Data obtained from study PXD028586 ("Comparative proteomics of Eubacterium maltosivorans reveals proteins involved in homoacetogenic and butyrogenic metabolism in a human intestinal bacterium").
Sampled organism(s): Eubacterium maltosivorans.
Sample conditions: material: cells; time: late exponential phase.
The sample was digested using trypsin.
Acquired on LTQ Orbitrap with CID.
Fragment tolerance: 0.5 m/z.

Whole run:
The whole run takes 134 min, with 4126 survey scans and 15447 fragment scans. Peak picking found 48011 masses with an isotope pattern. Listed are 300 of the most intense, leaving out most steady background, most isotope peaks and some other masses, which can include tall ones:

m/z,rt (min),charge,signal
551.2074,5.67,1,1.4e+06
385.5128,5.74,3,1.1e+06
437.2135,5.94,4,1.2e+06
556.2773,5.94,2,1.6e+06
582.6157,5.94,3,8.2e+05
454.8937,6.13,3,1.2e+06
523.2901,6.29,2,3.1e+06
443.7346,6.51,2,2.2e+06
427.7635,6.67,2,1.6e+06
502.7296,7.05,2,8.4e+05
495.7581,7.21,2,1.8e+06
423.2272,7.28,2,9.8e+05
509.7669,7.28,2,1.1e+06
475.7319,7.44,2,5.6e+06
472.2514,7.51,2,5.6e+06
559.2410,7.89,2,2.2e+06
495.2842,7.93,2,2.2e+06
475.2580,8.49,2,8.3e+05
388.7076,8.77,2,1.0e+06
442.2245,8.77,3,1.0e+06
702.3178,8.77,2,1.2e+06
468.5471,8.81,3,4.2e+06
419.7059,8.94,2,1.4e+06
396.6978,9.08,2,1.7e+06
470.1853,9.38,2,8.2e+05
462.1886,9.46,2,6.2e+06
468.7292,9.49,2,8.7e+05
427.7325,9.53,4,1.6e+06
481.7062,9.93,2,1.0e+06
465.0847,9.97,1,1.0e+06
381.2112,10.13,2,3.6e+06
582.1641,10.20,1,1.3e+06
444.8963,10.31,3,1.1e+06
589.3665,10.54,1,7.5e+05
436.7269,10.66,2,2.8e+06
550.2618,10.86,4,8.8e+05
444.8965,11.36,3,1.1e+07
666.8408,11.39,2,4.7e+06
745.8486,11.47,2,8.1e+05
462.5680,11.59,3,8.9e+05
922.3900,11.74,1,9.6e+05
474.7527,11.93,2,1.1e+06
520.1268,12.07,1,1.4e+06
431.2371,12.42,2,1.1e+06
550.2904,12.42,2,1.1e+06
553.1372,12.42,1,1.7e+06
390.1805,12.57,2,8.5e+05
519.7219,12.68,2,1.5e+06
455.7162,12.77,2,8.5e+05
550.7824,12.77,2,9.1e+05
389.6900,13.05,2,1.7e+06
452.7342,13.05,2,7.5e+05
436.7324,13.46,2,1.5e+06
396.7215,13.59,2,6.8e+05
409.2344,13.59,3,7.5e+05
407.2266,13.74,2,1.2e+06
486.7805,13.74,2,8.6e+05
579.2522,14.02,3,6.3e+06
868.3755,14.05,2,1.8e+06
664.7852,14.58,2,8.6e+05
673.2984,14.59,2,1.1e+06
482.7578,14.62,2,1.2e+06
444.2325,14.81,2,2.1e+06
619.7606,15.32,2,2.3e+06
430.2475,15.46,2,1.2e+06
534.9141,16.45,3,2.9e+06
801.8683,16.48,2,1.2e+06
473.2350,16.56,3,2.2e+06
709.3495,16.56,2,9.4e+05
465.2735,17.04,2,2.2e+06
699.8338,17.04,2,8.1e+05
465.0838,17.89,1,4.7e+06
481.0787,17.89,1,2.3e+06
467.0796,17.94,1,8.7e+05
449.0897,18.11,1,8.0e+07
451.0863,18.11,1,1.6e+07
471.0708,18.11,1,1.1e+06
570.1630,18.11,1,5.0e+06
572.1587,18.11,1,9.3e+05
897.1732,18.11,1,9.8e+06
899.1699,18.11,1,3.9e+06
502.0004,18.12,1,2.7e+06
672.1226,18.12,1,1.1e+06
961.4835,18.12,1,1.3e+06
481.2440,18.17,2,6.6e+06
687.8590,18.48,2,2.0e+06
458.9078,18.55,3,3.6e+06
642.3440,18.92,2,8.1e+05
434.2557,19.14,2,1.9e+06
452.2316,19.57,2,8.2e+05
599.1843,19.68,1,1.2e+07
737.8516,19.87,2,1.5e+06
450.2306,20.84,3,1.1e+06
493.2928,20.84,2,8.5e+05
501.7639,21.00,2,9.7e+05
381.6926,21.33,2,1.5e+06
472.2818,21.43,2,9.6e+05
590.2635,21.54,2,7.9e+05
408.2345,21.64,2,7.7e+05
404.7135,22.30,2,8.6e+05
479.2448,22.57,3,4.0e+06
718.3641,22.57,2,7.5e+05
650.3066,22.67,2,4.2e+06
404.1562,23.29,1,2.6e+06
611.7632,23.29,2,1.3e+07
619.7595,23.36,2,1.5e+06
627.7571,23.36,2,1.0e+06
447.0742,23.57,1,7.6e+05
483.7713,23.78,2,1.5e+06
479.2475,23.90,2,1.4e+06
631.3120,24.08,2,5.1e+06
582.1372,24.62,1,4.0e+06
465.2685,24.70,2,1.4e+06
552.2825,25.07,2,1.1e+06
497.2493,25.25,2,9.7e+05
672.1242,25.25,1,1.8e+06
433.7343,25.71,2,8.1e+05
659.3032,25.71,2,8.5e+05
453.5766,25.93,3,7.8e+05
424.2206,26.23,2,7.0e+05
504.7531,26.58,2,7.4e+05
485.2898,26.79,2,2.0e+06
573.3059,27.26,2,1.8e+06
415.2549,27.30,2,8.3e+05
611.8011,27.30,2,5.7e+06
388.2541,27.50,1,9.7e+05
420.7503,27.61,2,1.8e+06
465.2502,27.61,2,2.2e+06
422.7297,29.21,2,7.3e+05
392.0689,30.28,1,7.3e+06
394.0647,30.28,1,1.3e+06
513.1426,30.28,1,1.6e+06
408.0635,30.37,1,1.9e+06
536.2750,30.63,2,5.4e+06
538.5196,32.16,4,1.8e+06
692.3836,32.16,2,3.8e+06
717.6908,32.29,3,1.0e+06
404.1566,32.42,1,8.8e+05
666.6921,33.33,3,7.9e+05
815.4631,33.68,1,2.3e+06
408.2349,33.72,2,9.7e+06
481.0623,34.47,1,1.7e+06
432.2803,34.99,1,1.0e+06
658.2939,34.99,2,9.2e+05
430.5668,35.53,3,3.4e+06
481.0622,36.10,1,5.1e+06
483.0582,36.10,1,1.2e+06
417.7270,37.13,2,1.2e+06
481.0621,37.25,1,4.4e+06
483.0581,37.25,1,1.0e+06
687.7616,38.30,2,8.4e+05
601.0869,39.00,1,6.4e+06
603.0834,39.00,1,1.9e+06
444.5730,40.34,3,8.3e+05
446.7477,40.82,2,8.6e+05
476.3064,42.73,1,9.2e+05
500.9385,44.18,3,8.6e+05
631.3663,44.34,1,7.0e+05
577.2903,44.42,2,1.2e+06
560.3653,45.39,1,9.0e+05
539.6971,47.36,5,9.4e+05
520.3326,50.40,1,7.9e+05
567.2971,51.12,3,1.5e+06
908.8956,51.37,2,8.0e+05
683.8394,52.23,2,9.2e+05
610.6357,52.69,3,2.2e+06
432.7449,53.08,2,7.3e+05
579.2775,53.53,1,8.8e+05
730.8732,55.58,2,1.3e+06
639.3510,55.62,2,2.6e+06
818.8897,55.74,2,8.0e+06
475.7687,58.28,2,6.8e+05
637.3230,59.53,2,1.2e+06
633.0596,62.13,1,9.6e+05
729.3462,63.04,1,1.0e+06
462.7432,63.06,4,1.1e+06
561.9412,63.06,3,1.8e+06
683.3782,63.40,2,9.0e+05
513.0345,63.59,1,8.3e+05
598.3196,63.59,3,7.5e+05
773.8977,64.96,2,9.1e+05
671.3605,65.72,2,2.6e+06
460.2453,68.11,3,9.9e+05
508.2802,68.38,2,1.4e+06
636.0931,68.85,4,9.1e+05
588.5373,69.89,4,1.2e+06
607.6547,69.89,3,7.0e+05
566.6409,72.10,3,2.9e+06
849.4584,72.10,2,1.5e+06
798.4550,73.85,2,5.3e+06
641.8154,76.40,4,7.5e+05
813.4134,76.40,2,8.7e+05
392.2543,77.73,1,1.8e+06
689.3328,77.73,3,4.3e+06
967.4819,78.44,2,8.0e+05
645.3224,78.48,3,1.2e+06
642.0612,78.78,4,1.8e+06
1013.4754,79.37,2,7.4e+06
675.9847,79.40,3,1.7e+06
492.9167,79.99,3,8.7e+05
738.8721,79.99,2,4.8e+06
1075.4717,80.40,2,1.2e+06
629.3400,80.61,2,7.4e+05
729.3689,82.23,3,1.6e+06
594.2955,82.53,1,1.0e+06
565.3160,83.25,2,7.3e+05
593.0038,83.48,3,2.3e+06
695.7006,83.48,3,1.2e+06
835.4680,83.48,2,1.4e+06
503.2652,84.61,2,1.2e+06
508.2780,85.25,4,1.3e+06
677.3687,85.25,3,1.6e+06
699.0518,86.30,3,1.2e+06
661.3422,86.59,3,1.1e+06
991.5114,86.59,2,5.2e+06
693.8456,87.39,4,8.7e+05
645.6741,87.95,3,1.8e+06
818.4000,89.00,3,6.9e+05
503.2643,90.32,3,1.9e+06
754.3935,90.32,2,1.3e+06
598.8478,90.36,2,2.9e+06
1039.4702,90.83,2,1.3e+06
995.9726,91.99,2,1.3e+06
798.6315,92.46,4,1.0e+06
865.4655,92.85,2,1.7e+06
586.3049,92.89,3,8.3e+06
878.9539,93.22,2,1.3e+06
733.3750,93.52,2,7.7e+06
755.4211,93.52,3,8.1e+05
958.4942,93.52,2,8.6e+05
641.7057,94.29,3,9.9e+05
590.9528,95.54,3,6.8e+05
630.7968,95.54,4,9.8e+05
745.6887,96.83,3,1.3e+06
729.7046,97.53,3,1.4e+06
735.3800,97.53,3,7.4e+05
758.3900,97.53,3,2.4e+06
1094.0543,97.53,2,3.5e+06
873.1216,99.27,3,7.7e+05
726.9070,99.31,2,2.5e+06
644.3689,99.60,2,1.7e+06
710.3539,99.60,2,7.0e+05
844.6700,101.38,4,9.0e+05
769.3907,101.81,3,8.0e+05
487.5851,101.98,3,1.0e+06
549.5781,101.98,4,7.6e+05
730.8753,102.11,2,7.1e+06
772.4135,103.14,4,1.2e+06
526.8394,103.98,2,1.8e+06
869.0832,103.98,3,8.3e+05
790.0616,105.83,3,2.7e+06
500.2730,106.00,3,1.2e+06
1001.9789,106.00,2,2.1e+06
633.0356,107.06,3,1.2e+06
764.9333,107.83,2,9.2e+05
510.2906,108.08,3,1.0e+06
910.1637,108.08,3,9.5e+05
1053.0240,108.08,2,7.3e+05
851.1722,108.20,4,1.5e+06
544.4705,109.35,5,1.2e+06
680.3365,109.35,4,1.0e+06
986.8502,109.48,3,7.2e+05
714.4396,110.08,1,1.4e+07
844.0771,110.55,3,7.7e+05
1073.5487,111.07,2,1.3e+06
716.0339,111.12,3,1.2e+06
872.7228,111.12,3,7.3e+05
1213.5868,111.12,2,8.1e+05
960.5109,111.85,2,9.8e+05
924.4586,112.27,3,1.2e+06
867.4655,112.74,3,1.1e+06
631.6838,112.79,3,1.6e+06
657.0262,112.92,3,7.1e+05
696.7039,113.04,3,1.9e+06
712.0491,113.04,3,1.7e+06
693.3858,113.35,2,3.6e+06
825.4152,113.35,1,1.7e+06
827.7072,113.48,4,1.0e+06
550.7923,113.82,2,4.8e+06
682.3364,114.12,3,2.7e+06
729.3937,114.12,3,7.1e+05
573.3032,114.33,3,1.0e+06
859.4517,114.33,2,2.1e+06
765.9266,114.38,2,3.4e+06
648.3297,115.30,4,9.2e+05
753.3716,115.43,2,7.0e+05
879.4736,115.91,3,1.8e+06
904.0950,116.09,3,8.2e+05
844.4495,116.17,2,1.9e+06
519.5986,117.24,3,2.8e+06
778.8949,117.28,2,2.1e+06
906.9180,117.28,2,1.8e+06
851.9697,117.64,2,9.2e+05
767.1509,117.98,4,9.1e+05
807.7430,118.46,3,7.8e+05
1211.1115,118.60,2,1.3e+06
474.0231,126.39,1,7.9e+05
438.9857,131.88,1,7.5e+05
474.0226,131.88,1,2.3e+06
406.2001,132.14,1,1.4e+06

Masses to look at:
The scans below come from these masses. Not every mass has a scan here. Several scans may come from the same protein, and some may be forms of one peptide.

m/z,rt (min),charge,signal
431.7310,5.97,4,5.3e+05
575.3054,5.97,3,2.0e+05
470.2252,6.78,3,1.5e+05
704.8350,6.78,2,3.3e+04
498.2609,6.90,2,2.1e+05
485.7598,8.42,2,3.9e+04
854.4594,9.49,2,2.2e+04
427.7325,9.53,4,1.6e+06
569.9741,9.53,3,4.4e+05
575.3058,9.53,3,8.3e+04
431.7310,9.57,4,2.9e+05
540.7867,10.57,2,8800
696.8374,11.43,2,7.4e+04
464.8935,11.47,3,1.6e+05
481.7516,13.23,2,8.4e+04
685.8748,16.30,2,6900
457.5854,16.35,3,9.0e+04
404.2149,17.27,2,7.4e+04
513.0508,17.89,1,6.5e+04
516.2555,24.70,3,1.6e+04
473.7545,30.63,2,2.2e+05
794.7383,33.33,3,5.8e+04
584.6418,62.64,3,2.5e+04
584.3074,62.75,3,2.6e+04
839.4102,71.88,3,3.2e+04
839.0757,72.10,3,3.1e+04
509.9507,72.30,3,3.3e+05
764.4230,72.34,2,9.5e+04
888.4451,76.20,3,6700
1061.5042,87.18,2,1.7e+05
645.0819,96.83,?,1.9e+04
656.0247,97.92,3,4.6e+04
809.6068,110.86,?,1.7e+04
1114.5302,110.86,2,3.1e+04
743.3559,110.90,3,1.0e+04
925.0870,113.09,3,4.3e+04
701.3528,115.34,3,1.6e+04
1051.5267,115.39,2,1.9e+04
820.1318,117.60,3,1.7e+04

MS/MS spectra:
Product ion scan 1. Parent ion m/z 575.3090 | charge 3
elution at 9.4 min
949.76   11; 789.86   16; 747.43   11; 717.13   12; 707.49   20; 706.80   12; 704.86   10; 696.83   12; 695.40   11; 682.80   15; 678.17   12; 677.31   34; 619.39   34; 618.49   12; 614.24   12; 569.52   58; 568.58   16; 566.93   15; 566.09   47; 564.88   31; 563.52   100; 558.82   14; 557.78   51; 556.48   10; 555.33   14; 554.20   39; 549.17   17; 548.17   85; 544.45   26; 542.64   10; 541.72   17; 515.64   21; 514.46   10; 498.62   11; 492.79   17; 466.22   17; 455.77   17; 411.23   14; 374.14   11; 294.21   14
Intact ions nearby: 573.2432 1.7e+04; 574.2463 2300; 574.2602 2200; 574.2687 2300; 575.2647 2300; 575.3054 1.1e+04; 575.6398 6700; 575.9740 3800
Fragment matches: 294.21 [y2 +M[Oxidation]K] | 619.39 [y5 +PVE] | 515.64 [y9 2+] | 564.88 [y10 2+ +V] | 614.24 [y11 2+ +V] | 682.80 [y12 2+ +H] | 455.77 [y12 3+] | 695.40 [b6] | 677.31 [b6-H2O] | 544.45 [b10-H2O 2+] | 747.43 [y6 or y13 2+] | 569.52 [precursor-H2O 3+] | 678.17 [b6-H2O isotope]
Call: ETEHVVPGKKPVEM[Oxidation]K (99%)
Source protein: Propanediol dehydratase medium subunit PduD (pduD, A0A4P9C8G2)

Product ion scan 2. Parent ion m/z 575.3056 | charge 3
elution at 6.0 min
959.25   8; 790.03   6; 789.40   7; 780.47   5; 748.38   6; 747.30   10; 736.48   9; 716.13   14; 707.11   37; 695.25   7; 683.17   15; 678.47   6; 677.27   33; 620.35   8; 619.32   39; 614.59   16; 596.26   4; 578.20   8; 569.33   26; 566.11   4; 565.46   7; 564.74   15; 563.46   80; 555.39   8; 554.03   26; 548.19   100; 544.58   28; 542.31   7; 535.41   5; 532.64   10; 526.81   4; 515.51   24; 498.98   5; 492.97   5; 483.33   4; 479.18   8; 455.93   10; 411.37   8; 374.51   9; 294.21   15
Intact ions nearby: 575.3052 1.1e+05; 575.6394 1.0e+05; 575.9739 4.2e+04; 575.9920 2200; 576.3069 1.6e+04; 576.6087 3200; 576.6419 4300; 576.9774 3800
Same precursor as scan 1, but 3 min earlier. Shared peaks include that scan's b6, y2, y5, y9 2+, y10 2+, y11 2+, y12 2+ and y12 3+.
Fragment matches: 294.21 [y2 +M[Oxidation]K] | 619.32 [y5 +PVE] | 374.51 [y6 2+ +K] | 515.51 [y9 2+ +PGK] | 564.74 [y10 2+ +V] | 614.59 [y11 2+ +V] | 683.17 [y12 2+ +H] | 455.93 [y12 3+] | 532.64 [y14 3+ +TE] | 596.26 [b5] | 695.25 [b6 +V] | 716.13 [b13 2+] | 479.18 [b4-H2O] | 578.20 [b5-H2O] | 677.27 [b6-H2O] | 544.58 [b10-H2O 2+] | 707.11 [b13-H2O 2+] | 780.47 [b14-H2O 2+] | 747.30 [y6 or y13 2+] | 569.33 [precursor-H2O 3+] | 620.35 [y5 isotope]
Call: ETEHVVPGKKPVEM[Oxidation]K (99%)
Source protein: Propanediol dehydratase medium subunit PduD (pduD, A0A4P9C8G2)

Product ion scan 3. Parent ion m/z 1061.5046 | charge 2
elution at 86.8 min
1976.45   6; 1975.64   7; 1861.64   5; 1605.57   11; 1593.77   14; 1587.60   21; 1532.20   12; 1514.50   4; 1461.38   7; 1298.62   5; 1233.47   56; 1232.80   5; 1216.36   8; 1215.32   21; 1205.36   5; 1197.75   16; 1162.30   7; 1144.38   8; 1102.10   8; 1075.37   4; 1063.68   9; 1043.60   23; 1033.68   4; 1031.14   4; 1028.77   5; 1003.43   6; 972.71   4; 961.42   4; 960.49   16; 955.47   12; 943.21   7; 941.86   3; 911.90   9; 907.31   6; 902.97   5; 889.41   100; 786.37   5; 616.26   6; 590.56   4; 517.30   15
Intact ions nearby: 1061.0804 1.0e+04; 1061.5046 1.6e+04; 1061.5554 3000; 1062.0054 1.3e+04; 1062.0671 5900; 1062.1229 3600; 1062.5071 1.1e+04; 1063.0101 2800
Fragment matches: 889.41 [y8] | 1233.47 [b11] | 1461.38 [b13 +DL] | 1861.64 [b17] | 1975.64 [b18 +N] | 1215.32 [b11-H2O] | 1205.36 [a11] | 1976.45 [b18 isotope]
Call: M[Oxidation]DKVDISDNAQDLGITENK (80%) or none of these (20%)
Source protein: LytR family transcriptional regulator (CPZ25_007795, A0A4P9C742), if the peptide is right

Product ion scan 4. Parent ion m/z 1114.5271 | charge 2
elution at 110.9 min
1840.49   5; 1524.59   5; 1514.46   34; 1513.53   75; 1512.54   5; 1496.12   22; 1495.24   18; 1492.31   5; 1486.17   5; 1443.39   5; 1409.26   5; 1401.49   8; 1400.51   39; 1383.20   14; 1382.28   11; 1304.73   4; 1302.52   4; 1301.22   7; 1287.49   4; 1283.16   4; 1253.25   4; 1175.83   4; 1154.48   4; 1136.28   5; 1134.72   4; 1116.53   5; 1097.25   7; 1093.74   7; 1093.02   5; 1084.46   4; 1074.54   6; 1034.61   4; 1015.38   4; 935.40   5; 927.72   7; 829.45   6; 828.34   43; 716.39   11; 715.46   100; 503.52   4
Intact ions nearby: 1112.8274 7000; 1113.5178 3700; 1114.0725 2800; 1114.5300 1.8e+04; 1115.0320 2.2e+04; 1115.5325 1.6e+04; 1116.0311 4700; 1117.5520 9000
Fragment matches: 715.46 [y7] | 828.34 [y8 +I] | 1074.54 [y10 +FV] | 1304.73 [y12 +ET] | 1524.59 [y14 +GY] | 1154.48 [b10] | 1400.51 [b12 +FV] | 1513.53 [b13 +I] | 1287.49 [y12-NH3] | 1136.28 [b10-H2O] | 1382.28 [b12-H2O] | 716.39 [y7 isotope] | 829.45 [y8 isotope] | 1401.49 [b12 isotope] | 1514.46 [b13 isotope]
Call: FLADQEGYETFVIPDDVGGR (90%)
Source protein: Glucose-6-phosphate isomerase (pgi, A0A4V1GLI7)

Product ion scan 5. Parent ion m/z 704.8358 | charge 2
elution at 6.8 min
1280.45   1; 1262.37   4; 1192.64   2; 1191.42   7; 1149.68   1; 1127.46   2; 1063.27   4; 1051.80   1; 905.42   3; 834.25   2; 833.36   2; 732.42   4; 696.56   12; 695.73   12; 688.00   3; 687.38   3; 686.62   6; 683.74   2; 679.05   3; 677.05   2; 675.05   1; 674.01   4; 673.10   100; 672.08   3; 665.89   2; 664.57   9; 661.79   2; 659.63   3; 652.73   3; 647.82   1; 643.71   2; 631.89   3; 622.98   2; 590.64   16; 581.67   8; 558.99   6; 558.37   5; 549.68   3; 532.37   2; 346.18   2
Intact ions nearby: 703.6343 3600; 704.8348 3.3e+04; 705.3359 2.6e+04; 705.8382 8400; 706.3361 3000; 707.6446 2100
Fragment matches: 346.18 [y3 +QAK] | 677.05 [y6 +PAY] | 590.64 [y10 2+] | 732.42 [b6] | 1063.27 [b9 +PAY] | 1191.42 [b10 +Q] | 1262.37 [b11 +A] | 558.99 [b5-NH3] | 695.73 [precursor-H2O 2+] | 696.56 [precursor-NH3 2+]
Call: NDQM[Oxidation]ARPAYQAK (99%)
Source protein: Propanediol dehydratase medium subunit PduD (pduD, A0A4P9C8G2)

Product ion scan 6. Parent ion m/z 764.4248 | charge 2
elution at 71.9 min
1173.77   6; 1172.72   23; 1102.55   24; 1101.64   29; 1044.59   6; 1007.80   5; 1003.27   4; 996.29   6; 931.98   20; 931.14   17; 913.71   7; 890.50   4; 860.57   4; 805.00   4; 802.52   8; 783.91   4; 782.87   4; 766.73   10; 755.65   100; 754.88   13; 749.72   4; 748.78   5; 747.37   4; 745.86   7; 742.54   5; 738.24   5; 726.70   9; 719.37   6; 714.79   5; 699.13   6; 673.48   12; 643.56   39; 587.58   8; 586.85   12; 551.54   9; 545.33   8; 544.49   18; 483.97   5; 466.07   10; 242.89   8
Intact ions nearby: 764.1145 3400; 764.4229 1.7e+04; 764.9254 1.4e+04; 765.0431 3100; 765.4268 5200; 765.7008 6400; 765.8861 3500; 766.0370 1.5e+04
Fragment matches: 544.49 [y5] | 673.48 [y6 +E] | 802.52 [y7 +E] | 1044.59 [y9 +IE] | 1101.64 [y10 +G] | 551.54 [y10 2+] | 1172.72 [y11 +A] | 586.85 [y11 2+] | 643.56 [y12 2+ +I] | 726.70 [b7] | 913.71 [y8-H2O] | 755.65 [precursor-H2O 2+] | 545.33 [y5 isotope] | 1102.55 [y10 isotope] | 1173.77 [y11 isotope]
Call: EIIAGIEEEGLKAR (99%)
Source protein: Propanediol dehydratase medium subunit PduD (pduD, A0A4P9C8G2)

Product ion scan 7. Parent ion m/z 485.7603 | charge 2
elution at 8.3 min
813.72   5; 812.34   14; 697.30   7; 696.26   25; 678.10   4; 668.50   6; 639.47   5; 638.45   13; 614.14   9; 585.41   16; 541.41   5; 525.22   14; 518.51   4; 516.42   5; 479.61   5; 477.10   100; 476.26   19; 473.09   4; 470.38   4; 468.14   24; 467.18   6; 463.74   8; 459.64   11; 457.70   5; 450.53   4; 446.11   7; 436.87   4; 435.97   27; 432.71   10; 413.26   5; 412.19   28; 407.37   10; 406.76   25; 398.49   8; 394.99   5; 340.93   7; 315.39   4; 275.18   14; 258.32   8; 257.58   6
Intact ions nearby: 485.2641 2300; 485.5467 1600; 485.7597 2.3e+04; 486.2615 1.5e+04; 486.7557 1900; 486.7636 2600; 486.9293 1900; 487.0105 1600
Fragment matches: 275.18 [y2 +QK] | 412.19 [y3 +H] | 525.22 [y4 +I] | 638.45 [y5 +L] | 812.34 [y6 +C[Propionamide]] | 406.76 [y6 2+] | 446.11 [b4] | 696.26 [b6 +IH] | 477.10 [precursor-H2O 2+] | 413.26 [y3 isotope] | 639.47 [y5 isotope] | 697.30 [b6 isotope]
Call: GTC[Propionamide]LIHQK (99%)
Source protein: Propanediol dehydratase medium subunit PduD (pduD, A0A4P9C8G2)

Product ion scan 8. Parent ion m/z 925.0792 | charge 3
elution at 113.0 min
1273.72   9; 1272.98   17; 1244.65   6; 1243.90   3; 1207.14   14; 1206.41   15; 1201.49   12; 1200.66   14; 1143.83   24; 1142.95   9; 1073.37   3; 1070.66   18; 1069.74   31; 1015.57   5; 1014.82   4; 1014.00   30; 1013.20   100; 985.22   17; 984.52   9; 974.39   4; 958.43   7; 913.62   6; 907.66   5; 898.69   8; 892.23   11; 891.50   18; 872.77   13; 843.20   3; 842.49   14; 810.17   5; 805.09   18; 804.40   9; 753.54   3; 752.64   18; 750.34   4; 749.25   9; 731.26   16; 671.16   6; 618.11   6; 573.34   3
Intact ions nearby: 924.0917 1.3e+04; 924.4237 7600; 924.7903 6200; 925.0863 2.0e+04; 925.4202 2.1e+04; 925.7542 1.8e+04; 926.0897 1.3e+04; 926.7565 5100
Fragment matches: 1073.37 [y8] | 752.64 [y12 2+] | 810.17 [y13 2+ +D] | 984.52 [y15 2+ +WY] | 1013.20 [y16 2+ +G] | 1069.74 [y17 2+ +L] | 1142.95 [y18 2+ +F] | 1200.66 [y19 2+ +D] | 1272.98 [y21 2+ +GS] | 872.77 [y22 3+ +A] | 749.25 [b8] | 618.11 [b7-H2O] | 731.26 [b8-H2O] | 974.39 [b10-H2O] | 891.50 [y14 2+ or y23 3+] | 750.34 [b8 isotope]
Call: TGAGSDFLGWYDYPVAYDKEEYAR (99%)
Source protein: Glucose-6-phosphate isomerase (pgi, A0A4V1GLI7)

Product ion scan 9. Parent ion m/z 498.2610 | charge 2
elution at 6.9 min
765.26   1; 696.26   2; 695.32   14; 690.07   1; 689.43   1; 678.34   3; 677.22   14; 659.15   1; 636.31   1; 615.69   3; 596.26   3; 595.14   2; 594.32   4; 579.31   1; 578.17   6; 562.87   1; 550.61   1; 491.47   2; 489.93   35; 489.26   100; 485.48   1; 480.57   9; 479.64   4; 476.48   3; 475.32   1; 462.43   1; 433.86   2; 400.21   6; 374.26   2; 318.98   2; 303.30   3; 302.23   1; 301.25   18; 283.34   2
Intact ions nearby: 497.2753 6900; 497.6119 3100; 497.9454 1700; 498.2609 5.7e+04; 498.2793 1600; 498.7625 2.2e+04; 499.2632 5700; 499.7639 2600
Fragment matches: 301.25 [y3 +PGK] | 400.21 [y4 +V] | 596.26 [b5] | 695.32 [b6 +V] | 578.17 [b5-H2O] | 677.22 [b6-H2O] | 489.26 [precursor-H2O 2+] | 579.31 [b5-H2O isotope] | 696.26 [b6 isotope]
Call: ETEHVVPGK (99%)
Source protein: Propanediol dehydratase medium subunit PduD (pduD, A0A4P9C8G2)

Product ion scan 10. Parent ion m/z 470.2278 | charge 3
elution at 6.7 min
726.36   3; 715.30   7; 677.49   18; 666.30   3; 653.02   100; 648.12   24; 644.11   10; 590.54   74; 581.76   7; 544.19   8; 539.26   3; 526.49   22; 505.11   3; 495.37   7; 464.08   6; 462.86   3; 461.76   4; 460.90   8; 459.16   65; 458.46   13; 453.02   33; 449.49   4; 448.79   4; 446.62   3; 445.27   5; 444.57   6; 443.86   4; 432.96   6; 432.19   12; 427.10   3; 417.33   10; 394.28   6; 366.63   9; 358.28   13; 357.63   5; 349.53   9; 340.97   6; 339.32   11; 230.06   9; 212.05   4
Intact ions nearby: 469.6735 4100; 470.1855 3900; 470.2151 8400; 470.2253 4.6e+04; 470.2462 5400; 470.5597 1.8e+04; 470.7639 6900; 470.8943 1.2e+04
Fragment matches: 677.49 [y6] | 339.32 [y6 2+] | 417.33 [y7 2+ +R] | 453.02 [y8 2+ +A] | 526.49 [y9 2+ +M[Oxidation]] | 590.54 [y10 2+ +Q] | 648.12 [y11 2+ +D] | 230.06 [b2 +ND] | 358.28 [b3 +Q] | 366.63 [b6 2+ +M[Oxidation]AR]
Call: NDQM[Oxidation]ARPAYQAK (99%)
Source protein: Propanediol dehydratase medium subunit PduD (pduD, A0A4P9C8G2)

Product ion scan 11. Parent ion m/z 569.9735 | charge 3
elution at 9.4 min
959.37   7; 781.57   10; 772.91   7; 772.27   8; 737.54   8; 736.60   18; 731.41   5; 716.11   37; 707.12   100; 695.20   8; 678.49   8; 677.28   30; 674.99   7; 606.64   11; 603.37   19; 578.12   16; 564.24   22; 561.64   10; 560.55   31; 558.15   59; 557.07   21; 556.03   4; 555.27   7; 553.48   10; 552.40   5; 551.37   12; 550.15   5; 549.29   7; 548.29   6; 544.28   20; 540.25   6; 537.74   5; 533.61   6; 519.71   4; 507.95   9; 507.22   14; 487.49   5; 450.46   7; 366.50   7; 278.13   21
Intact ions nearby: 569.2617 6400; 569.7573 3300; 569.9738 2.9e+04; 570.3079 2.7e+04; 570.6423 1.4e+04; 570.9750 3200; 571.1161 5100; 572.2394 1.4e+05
Relative to scan 2, the neutral mass is about 16.00 Da lighter. The peaks in common include that scan's b6 and b13 2+. Shifted by that mass, divided by the ion's charge: that scan's y2 to 278.13, y5 to 603.37, y9 2+ to 507.22, y10 2+ to 557.07, y11 2+ to 606.64.
Fragment matches: 278.13 [y2 +MK] | 603.37 [y5 +PVE] | 731.41 [y6 +K] | 507.22 [y9 2+ +PGK] | 557.07 [y10 2+ +V] | 606.64 [y11 2+ +V] | 674.99 [y12 2+ +H] | 695.20 [b6] | 553.48 [b10 2+] | 716.11 [b13 2+ +PVE] | 781.57 [b14 2+ +M] | 578.12 [b5-H2O] | 677.28 [b6-H2O] | 544.28 [b10-H2O 2+] | 707.12 [b13-H2O 2+] | 564.24 [precursor-H2O 3+]
Call: ETEHVVPGKKPVEMK (99%)
Source protein: Propanediol dehydratase medium subunit PduD (pduD, A0A4P9C8G2)

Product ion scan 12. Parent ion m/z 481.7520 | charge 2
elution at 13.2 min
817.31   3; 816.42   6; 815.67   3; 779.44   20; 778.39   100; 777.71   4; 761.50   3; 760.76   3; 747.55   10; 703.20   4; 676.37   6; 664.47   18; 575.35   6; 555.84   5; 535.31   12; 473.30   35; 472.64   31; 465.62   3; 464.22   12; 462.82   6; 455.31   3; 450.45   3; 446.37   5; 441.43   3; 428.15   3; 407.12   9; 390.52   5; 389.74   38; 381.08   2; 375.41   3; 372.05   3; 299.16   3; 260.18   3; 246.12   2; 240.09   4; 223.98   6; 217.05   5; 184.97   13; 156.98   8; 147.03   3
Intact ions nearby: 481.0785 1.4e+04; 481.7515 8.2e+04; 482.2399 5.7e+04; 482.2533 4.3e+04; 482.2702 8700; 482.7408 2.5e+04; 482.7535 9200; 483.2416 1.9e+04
Fragment matches: 147.03 [y1 +K] | 260.18 [y2 +L] | 407.12 [y3 +M[Oxidation]] | 535.31 [y4 +Q] | 664.47 [y5 +E] | 778.39 [y6 +N] | 389.74 [y6 2+] | 446.37 [y7 2+ +I] | 184.97 [b2 +AI] | 299.16 [b3 +N] | 428.15 [b4 +E] | 703.20 [b6 +QM[Oxidation]] | 816.42 [b7 +L] | 156.98 [a2] | 472.64 [precursor-H2O 2+] | 779.44 [y6 isotope] | 817.31 [b7 isotope]
Call: AINEQM[Oxidation]LK (99%)
Source protein: Propanediol dehydratase medium subunit PduD (pduD, A0A4P9C8G2)

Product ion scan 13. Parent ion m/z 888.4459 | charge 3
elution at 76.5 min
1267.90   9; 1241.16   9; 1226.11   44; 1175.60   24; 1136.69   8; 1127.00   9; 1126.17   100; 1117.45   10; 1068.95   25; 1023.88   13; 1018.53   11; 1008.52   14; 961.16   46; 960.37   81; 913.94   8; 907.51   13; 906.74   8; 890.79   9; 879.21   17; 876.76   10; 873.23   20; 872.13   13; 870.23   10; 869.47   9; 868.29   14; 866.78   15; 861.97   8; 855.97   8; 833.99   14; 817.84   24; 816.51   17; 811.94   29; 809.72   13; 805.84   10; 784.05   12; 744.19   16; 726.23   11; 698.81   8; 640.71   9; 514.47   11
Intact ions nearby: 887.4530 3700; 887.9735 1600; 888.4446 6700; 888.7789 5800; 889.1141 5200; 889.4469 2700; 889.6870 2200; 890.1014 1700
Fragment matches: 960.37 [y18 2+] | 1068.95 [y20 2+ +TD] | 1126.17 [y21 2+ +D] | 1175.60 [y22 2+ +V] | 1226.11 [y23 2+ +T] | 817.84 [y23 3+] | 744.19 [b7] | 1008.52 [b10-H2O]
Call: VLTVDTDPQGNTSSGFGINKNELEK (90%)
Source protein: Sporulation initiation inhibitor protein Soj (CPZ25_013205, A0A4P9CBX3)

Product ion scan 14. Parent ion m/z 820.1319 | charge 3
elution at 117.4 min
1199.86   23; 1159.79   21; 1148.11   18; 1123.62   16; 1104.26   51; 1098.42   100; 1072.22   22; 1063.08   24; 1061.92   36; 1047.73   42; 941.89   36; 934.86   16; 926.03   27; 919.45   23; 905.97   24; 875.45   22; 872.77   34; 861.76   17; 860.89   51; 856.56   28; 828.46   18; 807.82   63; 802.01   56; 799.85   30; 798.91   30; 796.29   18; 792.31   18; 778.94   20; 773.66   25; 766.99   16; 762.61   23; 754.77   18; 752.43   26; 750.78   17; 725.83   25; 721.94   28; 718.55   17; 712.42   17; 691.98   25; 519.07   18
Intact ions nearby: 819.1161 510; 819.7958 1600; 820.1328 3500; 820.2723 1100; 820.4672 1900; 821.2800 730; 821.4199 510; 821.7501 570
Fragment matches: none
Call: unidentified

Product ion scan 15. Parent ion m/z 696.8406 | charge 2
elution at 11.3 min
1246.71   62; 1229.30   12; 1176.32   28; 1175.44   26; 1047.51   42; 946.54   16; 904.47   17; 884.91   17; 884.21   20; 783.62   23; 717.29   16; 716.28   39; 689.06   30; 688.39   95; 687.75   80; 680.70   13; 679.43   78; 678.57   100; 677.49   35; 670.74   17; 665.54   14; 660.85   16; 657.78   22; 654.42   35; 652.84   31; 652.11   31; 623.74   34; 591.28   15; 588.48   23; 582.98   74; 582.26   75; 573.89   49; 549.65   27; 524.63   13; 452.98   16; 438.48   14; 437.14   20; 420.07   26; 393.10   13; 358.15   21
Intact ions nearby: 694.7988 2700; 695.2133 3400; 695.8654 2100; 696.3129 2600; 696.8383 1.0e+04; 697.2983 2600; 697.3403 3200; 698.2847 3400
Compared with scan 5, this peptide measures about 15.99 Da lighter. Recurring here: that scan's y6. Shifted by that mass, divided by the ion's charge: scan 5's b6 to 716.28, b9 to 1047.51, b10 to 1175.44, b11 to 1246.71, y10 2+ to 582.26.
Fragment matches: 677.49 [y6] | 904.47 [y8 +AR] | 452.98 [y8 2+] | 582.26 [y10 2+ +QM] | 358.15 [b3 +NDQ] | 716.28 [b6 +MAR] | 884.21 [b8 +PA] | 1047.51 [b9 +Y] | 1175.44 [b10 +Q] | 588.48 [b10 2+] | 1246.71 [b11 +A] | 623.74 [b11 2+] | 687.75 [precursor-H2O 2+] | 717.29 [b6 isotope]
Call: NDQMARPAYQAK (99%)
Source protein: Propanediol dehydratase medium subunit PduD (pduD, A0A4P9C8G2)

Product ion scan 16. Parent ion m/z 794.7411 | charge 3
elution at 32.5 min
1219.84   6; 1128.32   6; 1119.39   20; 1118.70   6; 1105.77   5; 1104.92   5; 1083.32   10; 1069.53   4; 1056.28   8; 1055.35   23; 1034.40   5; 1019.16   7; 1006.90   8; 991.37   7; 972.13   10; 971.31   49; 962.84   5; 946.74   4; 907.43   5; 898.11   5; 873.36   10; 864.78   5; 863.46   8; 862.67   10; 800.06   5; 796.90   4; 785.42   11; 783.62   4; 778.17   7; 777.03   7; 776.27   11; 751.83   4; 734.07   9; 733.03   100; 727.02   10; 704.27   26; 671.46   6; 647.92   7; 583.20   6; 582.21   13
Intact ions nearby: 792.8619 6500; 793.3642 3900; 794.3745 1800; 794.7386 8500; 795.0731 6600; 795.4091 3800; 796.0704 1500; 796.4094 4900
Fragment matches: 873.36 [y15 2+] | 971.31 [y17 2+ +PV] | 1055.35 [y19 2+ +PA] | 733.03 [y20 3+ +S] | 1019.16 [b19 2+] | 1083.32 [b20 2+ +Q] | 1118.70 [b21 2+ +A] | 582.21 [y10 2+ or y15 3+]
Call: GESPAPVPVRNDQMARPAYQAK (80%) or none of these (20%)
Source protein: Propanediol dehydratase medium subunit PduD (pduD, A0A4P9C8G2), if the peptide is right

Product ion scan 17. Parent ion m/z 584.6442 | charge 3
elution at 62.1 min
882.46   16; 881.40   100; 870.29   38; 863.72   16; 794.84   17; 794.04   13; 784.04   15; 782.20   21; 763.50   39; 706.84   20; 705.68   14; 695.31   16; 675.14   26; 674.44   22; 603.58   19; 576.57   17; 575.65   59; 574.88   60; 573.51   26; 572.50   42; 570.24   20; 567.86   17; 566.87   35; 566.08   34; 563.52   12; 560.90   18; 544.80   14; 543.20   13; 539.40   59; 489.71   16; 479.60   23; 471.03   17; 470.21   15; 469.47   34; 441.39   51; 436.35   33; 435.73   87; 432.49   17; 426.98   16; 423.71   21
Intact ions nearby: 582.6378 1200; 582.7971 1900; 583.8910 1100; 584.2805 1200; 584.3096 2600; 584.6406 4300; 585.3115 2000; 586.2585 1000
Fragment matches: 674.44 [y6] | 870.29 [y8 +PV] | 435.73 [y8 2+] | 479.60 [y9 2+ +S] | 695.31 [b6] | 881.40 [b8 +VS] | 441.39 [b8 2+] | 489.71 [b9 2+ +P] | 539.40 [b10 2+ +V] | 574.88 [b11 2+ +A] | 882.46 [b8 isotope]
Call: SQDHLNVSPVATDVIR isolated at M+1 (80%) or none of these (20%)
Source protein: TrkA family potassium uptake protein (CPZ25_003500, A0A4P9C6V2), if the peptide is right

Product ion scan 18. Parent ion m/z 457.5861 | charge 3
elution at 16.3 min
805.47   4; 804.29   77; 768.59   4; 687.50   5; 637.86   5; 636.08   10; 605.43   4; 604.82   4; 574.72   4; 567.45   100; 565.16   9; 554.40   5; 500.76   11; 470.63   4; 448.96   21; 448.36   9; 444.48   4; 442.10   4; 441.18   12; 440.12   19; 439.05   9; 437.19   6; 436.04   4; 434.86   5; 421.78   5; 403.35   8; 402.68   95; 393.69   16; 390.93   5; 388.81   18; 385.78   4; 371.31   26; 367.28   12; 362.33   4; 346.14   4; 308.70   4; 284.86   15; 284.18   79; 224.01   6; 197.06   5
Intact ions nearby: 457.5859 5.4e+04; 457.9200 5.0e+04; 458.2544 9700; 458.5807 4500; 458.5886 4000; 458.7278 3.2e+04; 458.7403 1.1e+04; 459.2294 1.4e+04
Fragment matches: 371.31 [y3 +PVR] | 567.45 [y5 +PV] | 284.18 [y5 2+] | 636.08 [b6] | 367.28 [b7 2+ +P] | 804.29 [b8 +A] | 402.68 [b8 2+] | 500.76 [b10 2+ +PV] | 346.14 [b3-NH3] | 393.69 [b8-H2O 2+]
Call: YAKGESPAPVPVR (99%)
Source protein: Propanediol dehydratase medium subunit PduD (pduD, A0A4P9C8G2)

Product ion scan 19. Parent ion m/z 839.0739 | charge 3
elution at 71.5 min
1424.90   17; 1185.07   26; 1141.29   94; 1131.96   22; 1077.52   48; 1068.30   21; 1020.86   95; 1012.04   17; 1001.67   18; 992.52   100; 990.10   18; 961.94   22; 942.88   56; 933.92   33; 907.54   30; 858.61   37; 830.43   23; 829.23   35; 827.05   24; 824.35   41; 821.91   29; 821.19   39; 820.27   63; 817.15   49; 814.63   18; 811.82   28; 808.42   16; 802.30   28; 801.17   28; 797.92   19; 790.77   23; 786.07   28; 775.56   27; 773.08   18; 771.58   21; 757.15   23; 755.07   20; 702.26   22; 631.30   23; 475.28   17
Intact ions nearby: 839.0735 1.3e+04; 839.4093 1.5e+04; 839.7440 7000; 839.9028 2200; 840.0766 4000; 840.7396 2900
Fragment matches: 475.28 [y4] | 631.30 [y6 +VG] | 858.61 [y9 +GVA] | 757.15 [b15 2+] | 829.23 [b17 2+ +GS] | 907.54 [b19 2+ +GV] | 942.88 [b20 2+ +A] | 992.52 [b21 2+ +V] | 1020.86 [b22 2+ +G] | 1077.52 [b23 2+ +L] | 1141.29 [b24 2+ +Q] | 1185.07 [b25 2+ +S] | 820.27 [b17-H2O 2+] | 933.92 [b20-H2O 2+] | 1012.04 [b22-H2O 2+] | 702.26 [y7 or y15 2+] | 786.07 [b16 2+ or y17-H2O 2+]
Call: SSDVAVC[Propionamide]GHDAAELSGSGVAVGLQSK (90%)
Source protein: Propanediol dehydratase medium subunit PduD (pduD, A0A4P9C8G2)

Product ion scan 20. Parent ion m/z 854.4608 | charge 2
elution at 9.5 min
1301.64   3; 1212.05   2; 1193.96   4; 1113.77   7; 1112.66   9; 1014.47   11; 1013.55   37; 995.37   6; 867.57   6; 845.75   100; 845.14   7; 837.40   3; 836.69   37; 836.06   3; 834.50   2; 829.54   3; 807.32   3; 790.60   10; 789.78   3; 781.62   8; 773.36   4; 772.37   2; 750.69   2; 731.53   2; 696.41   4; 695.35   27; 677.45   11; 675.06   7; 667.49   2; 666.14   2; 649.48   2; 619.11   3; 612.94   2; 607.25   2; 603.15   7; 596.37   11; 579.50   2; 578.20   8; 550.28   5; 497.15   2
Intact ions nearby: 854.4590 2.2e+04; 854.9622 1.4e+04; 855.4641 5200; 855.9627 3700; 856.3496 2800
Same neutral mass as scan 11, at another charge and at about the same time. Recurring here: that scan's b6, y6 and y12 2+.
Fragment matches: 731.53 [y6] | 1013.55 [y9 +PGK] | 1112.66 [y10 +V] | 675.06 [y12 2+ +HV] | 497.15 [b4] | 596.37 [b5 +V] | 695.35 [b6 +V] | 1301.64 [b12] | 578.20 [b5-H2O] | 677.45 [b6-H2O] | 845.75 [precursor-H2O 2+] | 696.41 [b6 isotope] | 1014.47 [y9 isotope] | 1113.77 [y10 isotope]
Call: ETEHVVPGKKPVEMK (99%)
Source protein: Propanediol dehydratase medium subunit PduD (pduD, A0A4P9C8G2)

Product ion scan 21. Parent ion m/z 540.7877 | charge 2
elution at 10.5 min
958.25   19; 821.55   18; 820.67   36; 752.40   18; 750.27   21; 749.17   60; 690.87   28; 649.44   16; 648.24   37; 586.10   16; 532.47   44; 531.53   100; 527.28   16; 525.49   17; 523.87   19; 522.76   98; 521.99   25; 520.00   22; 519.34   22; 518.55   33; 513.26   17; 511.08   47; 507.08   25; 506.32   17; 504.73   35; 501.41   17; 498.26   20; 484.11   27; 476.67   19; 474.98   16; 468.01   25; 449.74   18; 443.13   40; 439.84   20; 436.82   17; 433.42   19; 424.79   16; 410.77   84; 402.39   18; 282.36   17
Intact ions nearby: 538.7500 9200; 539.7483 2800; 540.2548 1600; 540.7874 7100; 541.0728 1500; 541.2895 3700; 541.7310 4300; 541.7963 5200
Fragment matches: 648.24 [y5] | 749.17 [y6 +T] | 820.67 [y7 +A] | 410.77 [y7 2+] | 433.42 [b4] | 531.53 [precursor-H2O 2+] | 750.27 [y6 isotope] | 821.55 [y7 isotope]
Call: IFATTDKER (99%)
Source protein: Glucose-6-phosphate isomerase (pgi, A0A4V1GLI7)

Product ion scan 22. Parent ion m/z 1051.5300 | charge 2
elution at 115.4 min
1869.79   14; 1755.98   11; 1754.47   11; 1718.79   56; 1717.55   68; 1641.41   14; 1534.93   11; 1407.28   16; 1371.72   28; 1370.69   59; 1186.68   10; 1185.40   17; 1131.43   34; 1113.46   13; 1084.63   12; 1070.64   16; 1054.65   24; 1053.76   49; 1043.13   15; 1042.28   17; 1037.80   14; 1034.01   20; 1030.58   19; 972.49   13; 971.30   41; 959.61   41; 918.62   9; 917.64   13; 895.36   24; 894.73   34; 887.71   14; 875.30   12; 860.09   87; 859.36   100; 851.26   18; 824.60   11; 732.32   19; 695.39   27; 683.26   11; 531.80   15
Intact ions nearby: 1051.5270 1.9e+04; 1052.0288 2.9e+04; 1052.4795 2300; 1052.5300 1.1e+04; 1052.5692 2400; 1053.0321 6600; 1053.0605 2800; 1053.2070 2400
Fragment matches: 695.39 [y6] | 971.30 [y8 +FE] | 1084.63 [y9 +I] | 1185.40 [y10 +T] | 1370.69 [y12 +GQ] | 1717.55 [y15 +PSY] | 859.36 [y15 2+] | 894.73 [y16 2+ +A] | 959.61 [y17 2+ +E] | 732.32 [b7] | 1131.43 [b11] | 1407.28 [b13 +FE] | 1641.41 [b15 +YA] | 1754.47 [b16 +I] | 1113.46 [b11-H2O] | 1042.28 [precursor-H2O 2+] | 972.49 [y8 isotope] | 1371.72 [y12 isotope]
Call: LAEAPSYGQTIFEYAINSK (99%)
Source protein: Sporulation initiation inhibitor protein Soj (CPZ25_013205, A0A4P9CBX3)

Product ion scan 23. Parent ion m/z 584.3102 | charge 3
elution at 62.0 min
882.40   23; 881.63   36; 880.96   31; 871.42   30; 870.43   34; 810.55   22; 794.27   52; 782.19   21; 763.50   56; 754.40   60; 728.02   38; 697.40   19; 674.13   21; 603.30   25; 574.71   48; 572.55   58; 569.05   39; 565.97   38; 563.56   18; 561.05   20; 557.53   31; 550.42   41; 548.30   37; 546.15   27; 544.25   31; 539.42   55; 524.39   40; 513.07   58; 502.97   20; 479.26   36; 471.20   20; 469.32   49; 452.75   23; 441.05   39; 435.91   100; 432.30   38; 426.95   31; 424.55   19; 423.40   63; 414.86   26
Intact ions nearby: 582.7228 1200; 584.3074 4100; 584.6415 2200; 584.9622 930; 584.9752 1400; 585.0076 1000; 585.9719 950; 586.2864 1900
Fragment matches: 603.30 [y5] | 870.43 [y8 +PVA] | 435.91 [y8 2+] | 479.26 [y9 2+ +S] | 794.27 [b7] | 441.05 [b8 2+ +S] | 539.42 [b10 2+ +PV] | 574.71 [b11 2+ +A] | 674.13 [y6 or b13-H2O 2+]
Call: SQDHLNVSPVATDVIR (90%)
Source protein: TrkA family potassium uptake protein (CPZ25_003500, A0A4P9C6V2)

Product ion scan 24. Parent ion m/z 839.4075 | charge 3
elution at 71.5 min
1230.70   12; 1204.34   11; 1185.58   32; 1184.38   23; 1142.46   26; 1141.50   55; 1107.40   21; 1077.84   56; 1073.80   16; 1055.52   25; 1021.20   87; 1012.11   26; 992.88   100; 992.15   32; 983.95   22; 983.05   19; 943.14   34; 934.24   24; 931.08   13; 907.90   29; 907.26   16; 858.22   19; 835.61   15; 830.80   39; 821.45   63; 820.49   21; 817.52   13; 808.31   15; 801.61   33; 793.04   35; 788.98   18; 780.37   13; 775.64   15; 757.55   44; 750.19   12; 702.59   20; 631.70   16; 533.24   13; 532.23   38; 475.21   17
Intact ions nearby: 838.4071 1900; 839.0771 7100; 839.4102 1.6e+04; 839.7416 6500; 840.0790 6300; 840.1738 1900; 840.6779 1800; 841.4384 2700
Fragment matches: 475.21 [y4] | 532.23 [y5 +G] | 801.61 [y8 +VAV] | 1184.38 [b12] | 757.55 [b15 2+ +ELS] | 907.90 [b19 2+] | 943.14 [b20 2+ +A] | 992.88 [b21 2+ +V] | 1021.20 [b22 2+ +G] | 1077.84 [b23 2+ +L] | 1141.50 [b24 2+ +Q] | 820.49 [b17-H2O 2+] | 1012.11 [b22-H2O 2+] | 858.22 [b18 2+ or y9] | 533.24 [y5 isotope]
Call: SSDVAVC[Propionamide]GHDAAELSGSGVAVGLQSK isolated at M+1 (90%)
Source protein: Propanediol dehydratase medium subunit PduD (pduD, A0A4P9C8G2)

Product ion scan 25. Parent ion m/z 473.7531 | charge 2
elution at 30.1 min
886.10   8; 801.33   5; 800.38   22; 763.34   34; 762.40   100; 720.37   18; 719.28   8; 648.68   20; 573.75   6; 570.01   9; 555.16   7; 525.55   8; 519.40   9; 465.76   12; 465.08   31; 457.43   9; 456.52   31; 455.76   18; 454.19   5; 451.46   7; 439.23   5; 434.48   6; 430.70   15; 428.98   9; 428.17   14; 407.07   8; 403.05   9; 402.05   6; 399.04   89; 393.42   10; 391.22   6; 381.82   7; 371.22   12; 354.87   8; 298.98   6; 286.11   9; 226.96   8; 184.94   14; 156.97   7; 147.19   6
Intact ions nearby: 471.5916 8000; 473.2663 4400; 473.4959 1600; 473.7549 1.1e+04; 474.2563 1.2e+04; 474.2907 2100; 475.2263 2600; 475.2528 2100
Against scan 12, this peptide measures about 16.00 Da lighter. Shared peaks include that scan's b2, b3, b4 and y1. Moved by the same mass, divided by the ion's charge: that scan's b7 to 800.38, y3 to 391.22, y4 to 519.40, y6 to 762.40, y6 2+ to 381.82.
Fragment matches: 147.19 [y1 +K] | 391.22 [y3 +ML] | 519.40 [y4 +Q] | 762.40 [y6 +NE] | 381.82 [y6 2+] | 184.94 [b2 +AI] | 298.98 [b3 +N] | 428.17 [b4 +E] | 800.38 [b7 +QML] | 156.97 [a2] | 465.08 [precursor-H2O 2+] | 763.34 [y6 isotope] | 801.33 [b7 isotope]
Call: AINEQMLK (99%)
Source protein: Propanediol dehydratase medium subunit PduD (pduD, A0A4P9C8G2)

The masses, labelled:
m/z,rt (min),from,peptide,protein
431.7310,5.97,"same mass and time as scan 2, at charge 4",ETEHVVPGKKPVEM[Oxidation]K,pduD
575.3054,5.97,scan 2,ETEHVVPGKKPVEM[Oxidation]K,pduD
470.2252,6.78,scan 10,NDQM[Oxidation]ARPAYQAK,pduD
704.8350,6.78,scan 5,NDQM[Oxidation]ARPAYQAK,pduD
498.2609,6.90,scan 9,ETEHVVPGK,pduD
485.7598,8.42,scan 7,GTC[Propionamide]LIHQK,pduD
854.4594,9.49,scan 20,ETEHVVPGKKPVEMK,pduD
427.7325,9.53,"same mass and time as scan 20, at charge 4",ETEHVVPGKKPVEMK,pduD
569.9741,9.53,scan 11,ETEHVVPGKKPVEMK,pduD
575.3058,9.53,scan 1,ETEHVVPGKKPVEM[Oxidation]K,pduD
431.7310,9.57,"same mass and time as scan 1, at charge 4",ETEHVVPGKKPVEM[Oxidation]K,pduD
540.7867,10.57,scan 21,IFATTDKER,pgi
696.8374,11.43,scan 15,NDQMARPAYQAK,pduD
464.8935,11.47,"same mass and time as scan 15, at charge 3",NDQMARPAYQAK,pduD
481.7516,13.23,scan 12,AINEQM[Oxidation]LK,pduD
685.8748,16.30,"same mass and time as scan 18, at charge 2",YAKGESPAPVPVR,pduD
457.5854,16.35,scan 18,YAKGESPAPVPVR,pduD
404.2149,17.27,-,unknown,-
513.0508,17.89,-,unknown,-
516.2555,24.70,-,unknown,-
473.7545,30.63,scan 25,AINEQMLK,pduD
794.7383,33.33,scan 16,GESPAPVPVRNDQMARPAYQAK (uncertain),"pduD, if the peptide is right"
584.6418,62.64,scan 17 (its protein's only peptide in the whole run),SQDHLNVSPVATDVIR isolated at M+1 (uncertain),"TrkA family potassium uptake protein (A0A4P9C6V2), if the peptide is right (rests on one peptide)"
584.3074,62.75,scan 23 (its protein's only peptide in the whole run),SQDHLNVSPVATDVIR,TrkA family potassium uptake protein (A0A4P9C6V2) (rests on one peptide)
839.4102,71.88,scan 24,SSDVAVC[Propionamide]GHDAAELSGSGVAVGLQSK isolated at M+1,pduD
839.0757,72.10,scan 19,SSDVAVC[Propionamide]GHDAAELSGSGVAVGLQSK,pduD
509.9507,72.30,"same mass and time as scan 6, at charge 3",EIIAGIEEEGLKAR,pduD
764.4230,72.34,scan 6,EIIAGIEEEGLKAR,pduD
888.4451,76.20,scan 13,VLTVDTDPQGNTSSGFGINKNELEK,Sporulation initiation inhibitor protein Soj (A0A4P9CBX3)
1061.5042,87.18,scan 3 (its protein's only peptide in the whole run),M[Oxidation]DKVDISDNAQDLGITENK (uncertain),"LytR family transcriptional regulator (A0A4P9C742), if the peptide is right (rests on one peptide)"
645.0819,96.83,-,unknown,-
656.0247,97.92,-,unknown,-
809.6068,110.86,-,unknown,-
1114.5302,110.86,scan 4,FLADQEGYETFVIPDDVGGR,pgi
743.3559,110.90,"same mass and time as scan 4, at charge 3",FLADQEGYETFVIPDDVGGR,pgi
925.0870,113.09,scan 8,TGAGSDFLGWYDYPVAYDKEEYAR,pgi
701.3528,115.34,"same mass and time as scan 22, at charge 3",LAEAPSYGQTIFEYAINSK,Sporulation initiation inhibitor protein Soj (A0A4P9CBX3)
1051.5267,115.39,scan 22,LAEAPSYGQTIFEYAINSK,Sporulation initiation inhibitor protein Soj (A0A4P9CBX3)
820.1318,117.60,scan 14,unknown,-

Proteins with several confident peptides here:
- Scans 1, 2, 5, 6, 7, 9, 10, 11, 12, 15, 18, 19, 20, 24 and 25: 8 peptides of Propanediol dehydratase medium subunit PduD (pduD, A0A4P9C8G2). These scans cover residues 2-9, 88-101, 108-141, 173-197 and 205-219 of its 223 residues. Scan 16 may belong here too.
- Scans 4, 8 and 21: 3 peptides of Glucose-6-phosphate isomerase (pgi, A0A4V1GLI7). These scans cover residues 35-58, 170-178 and 183-202 of its 446 residues.
- Scans 13 and 22: 2 peptides of Sporulation initiation inhibitor protein Soj (CPZ25_013205, A0A4P9CBX3). These scans cover residues 46-70 and 231-249 of its 266 residues.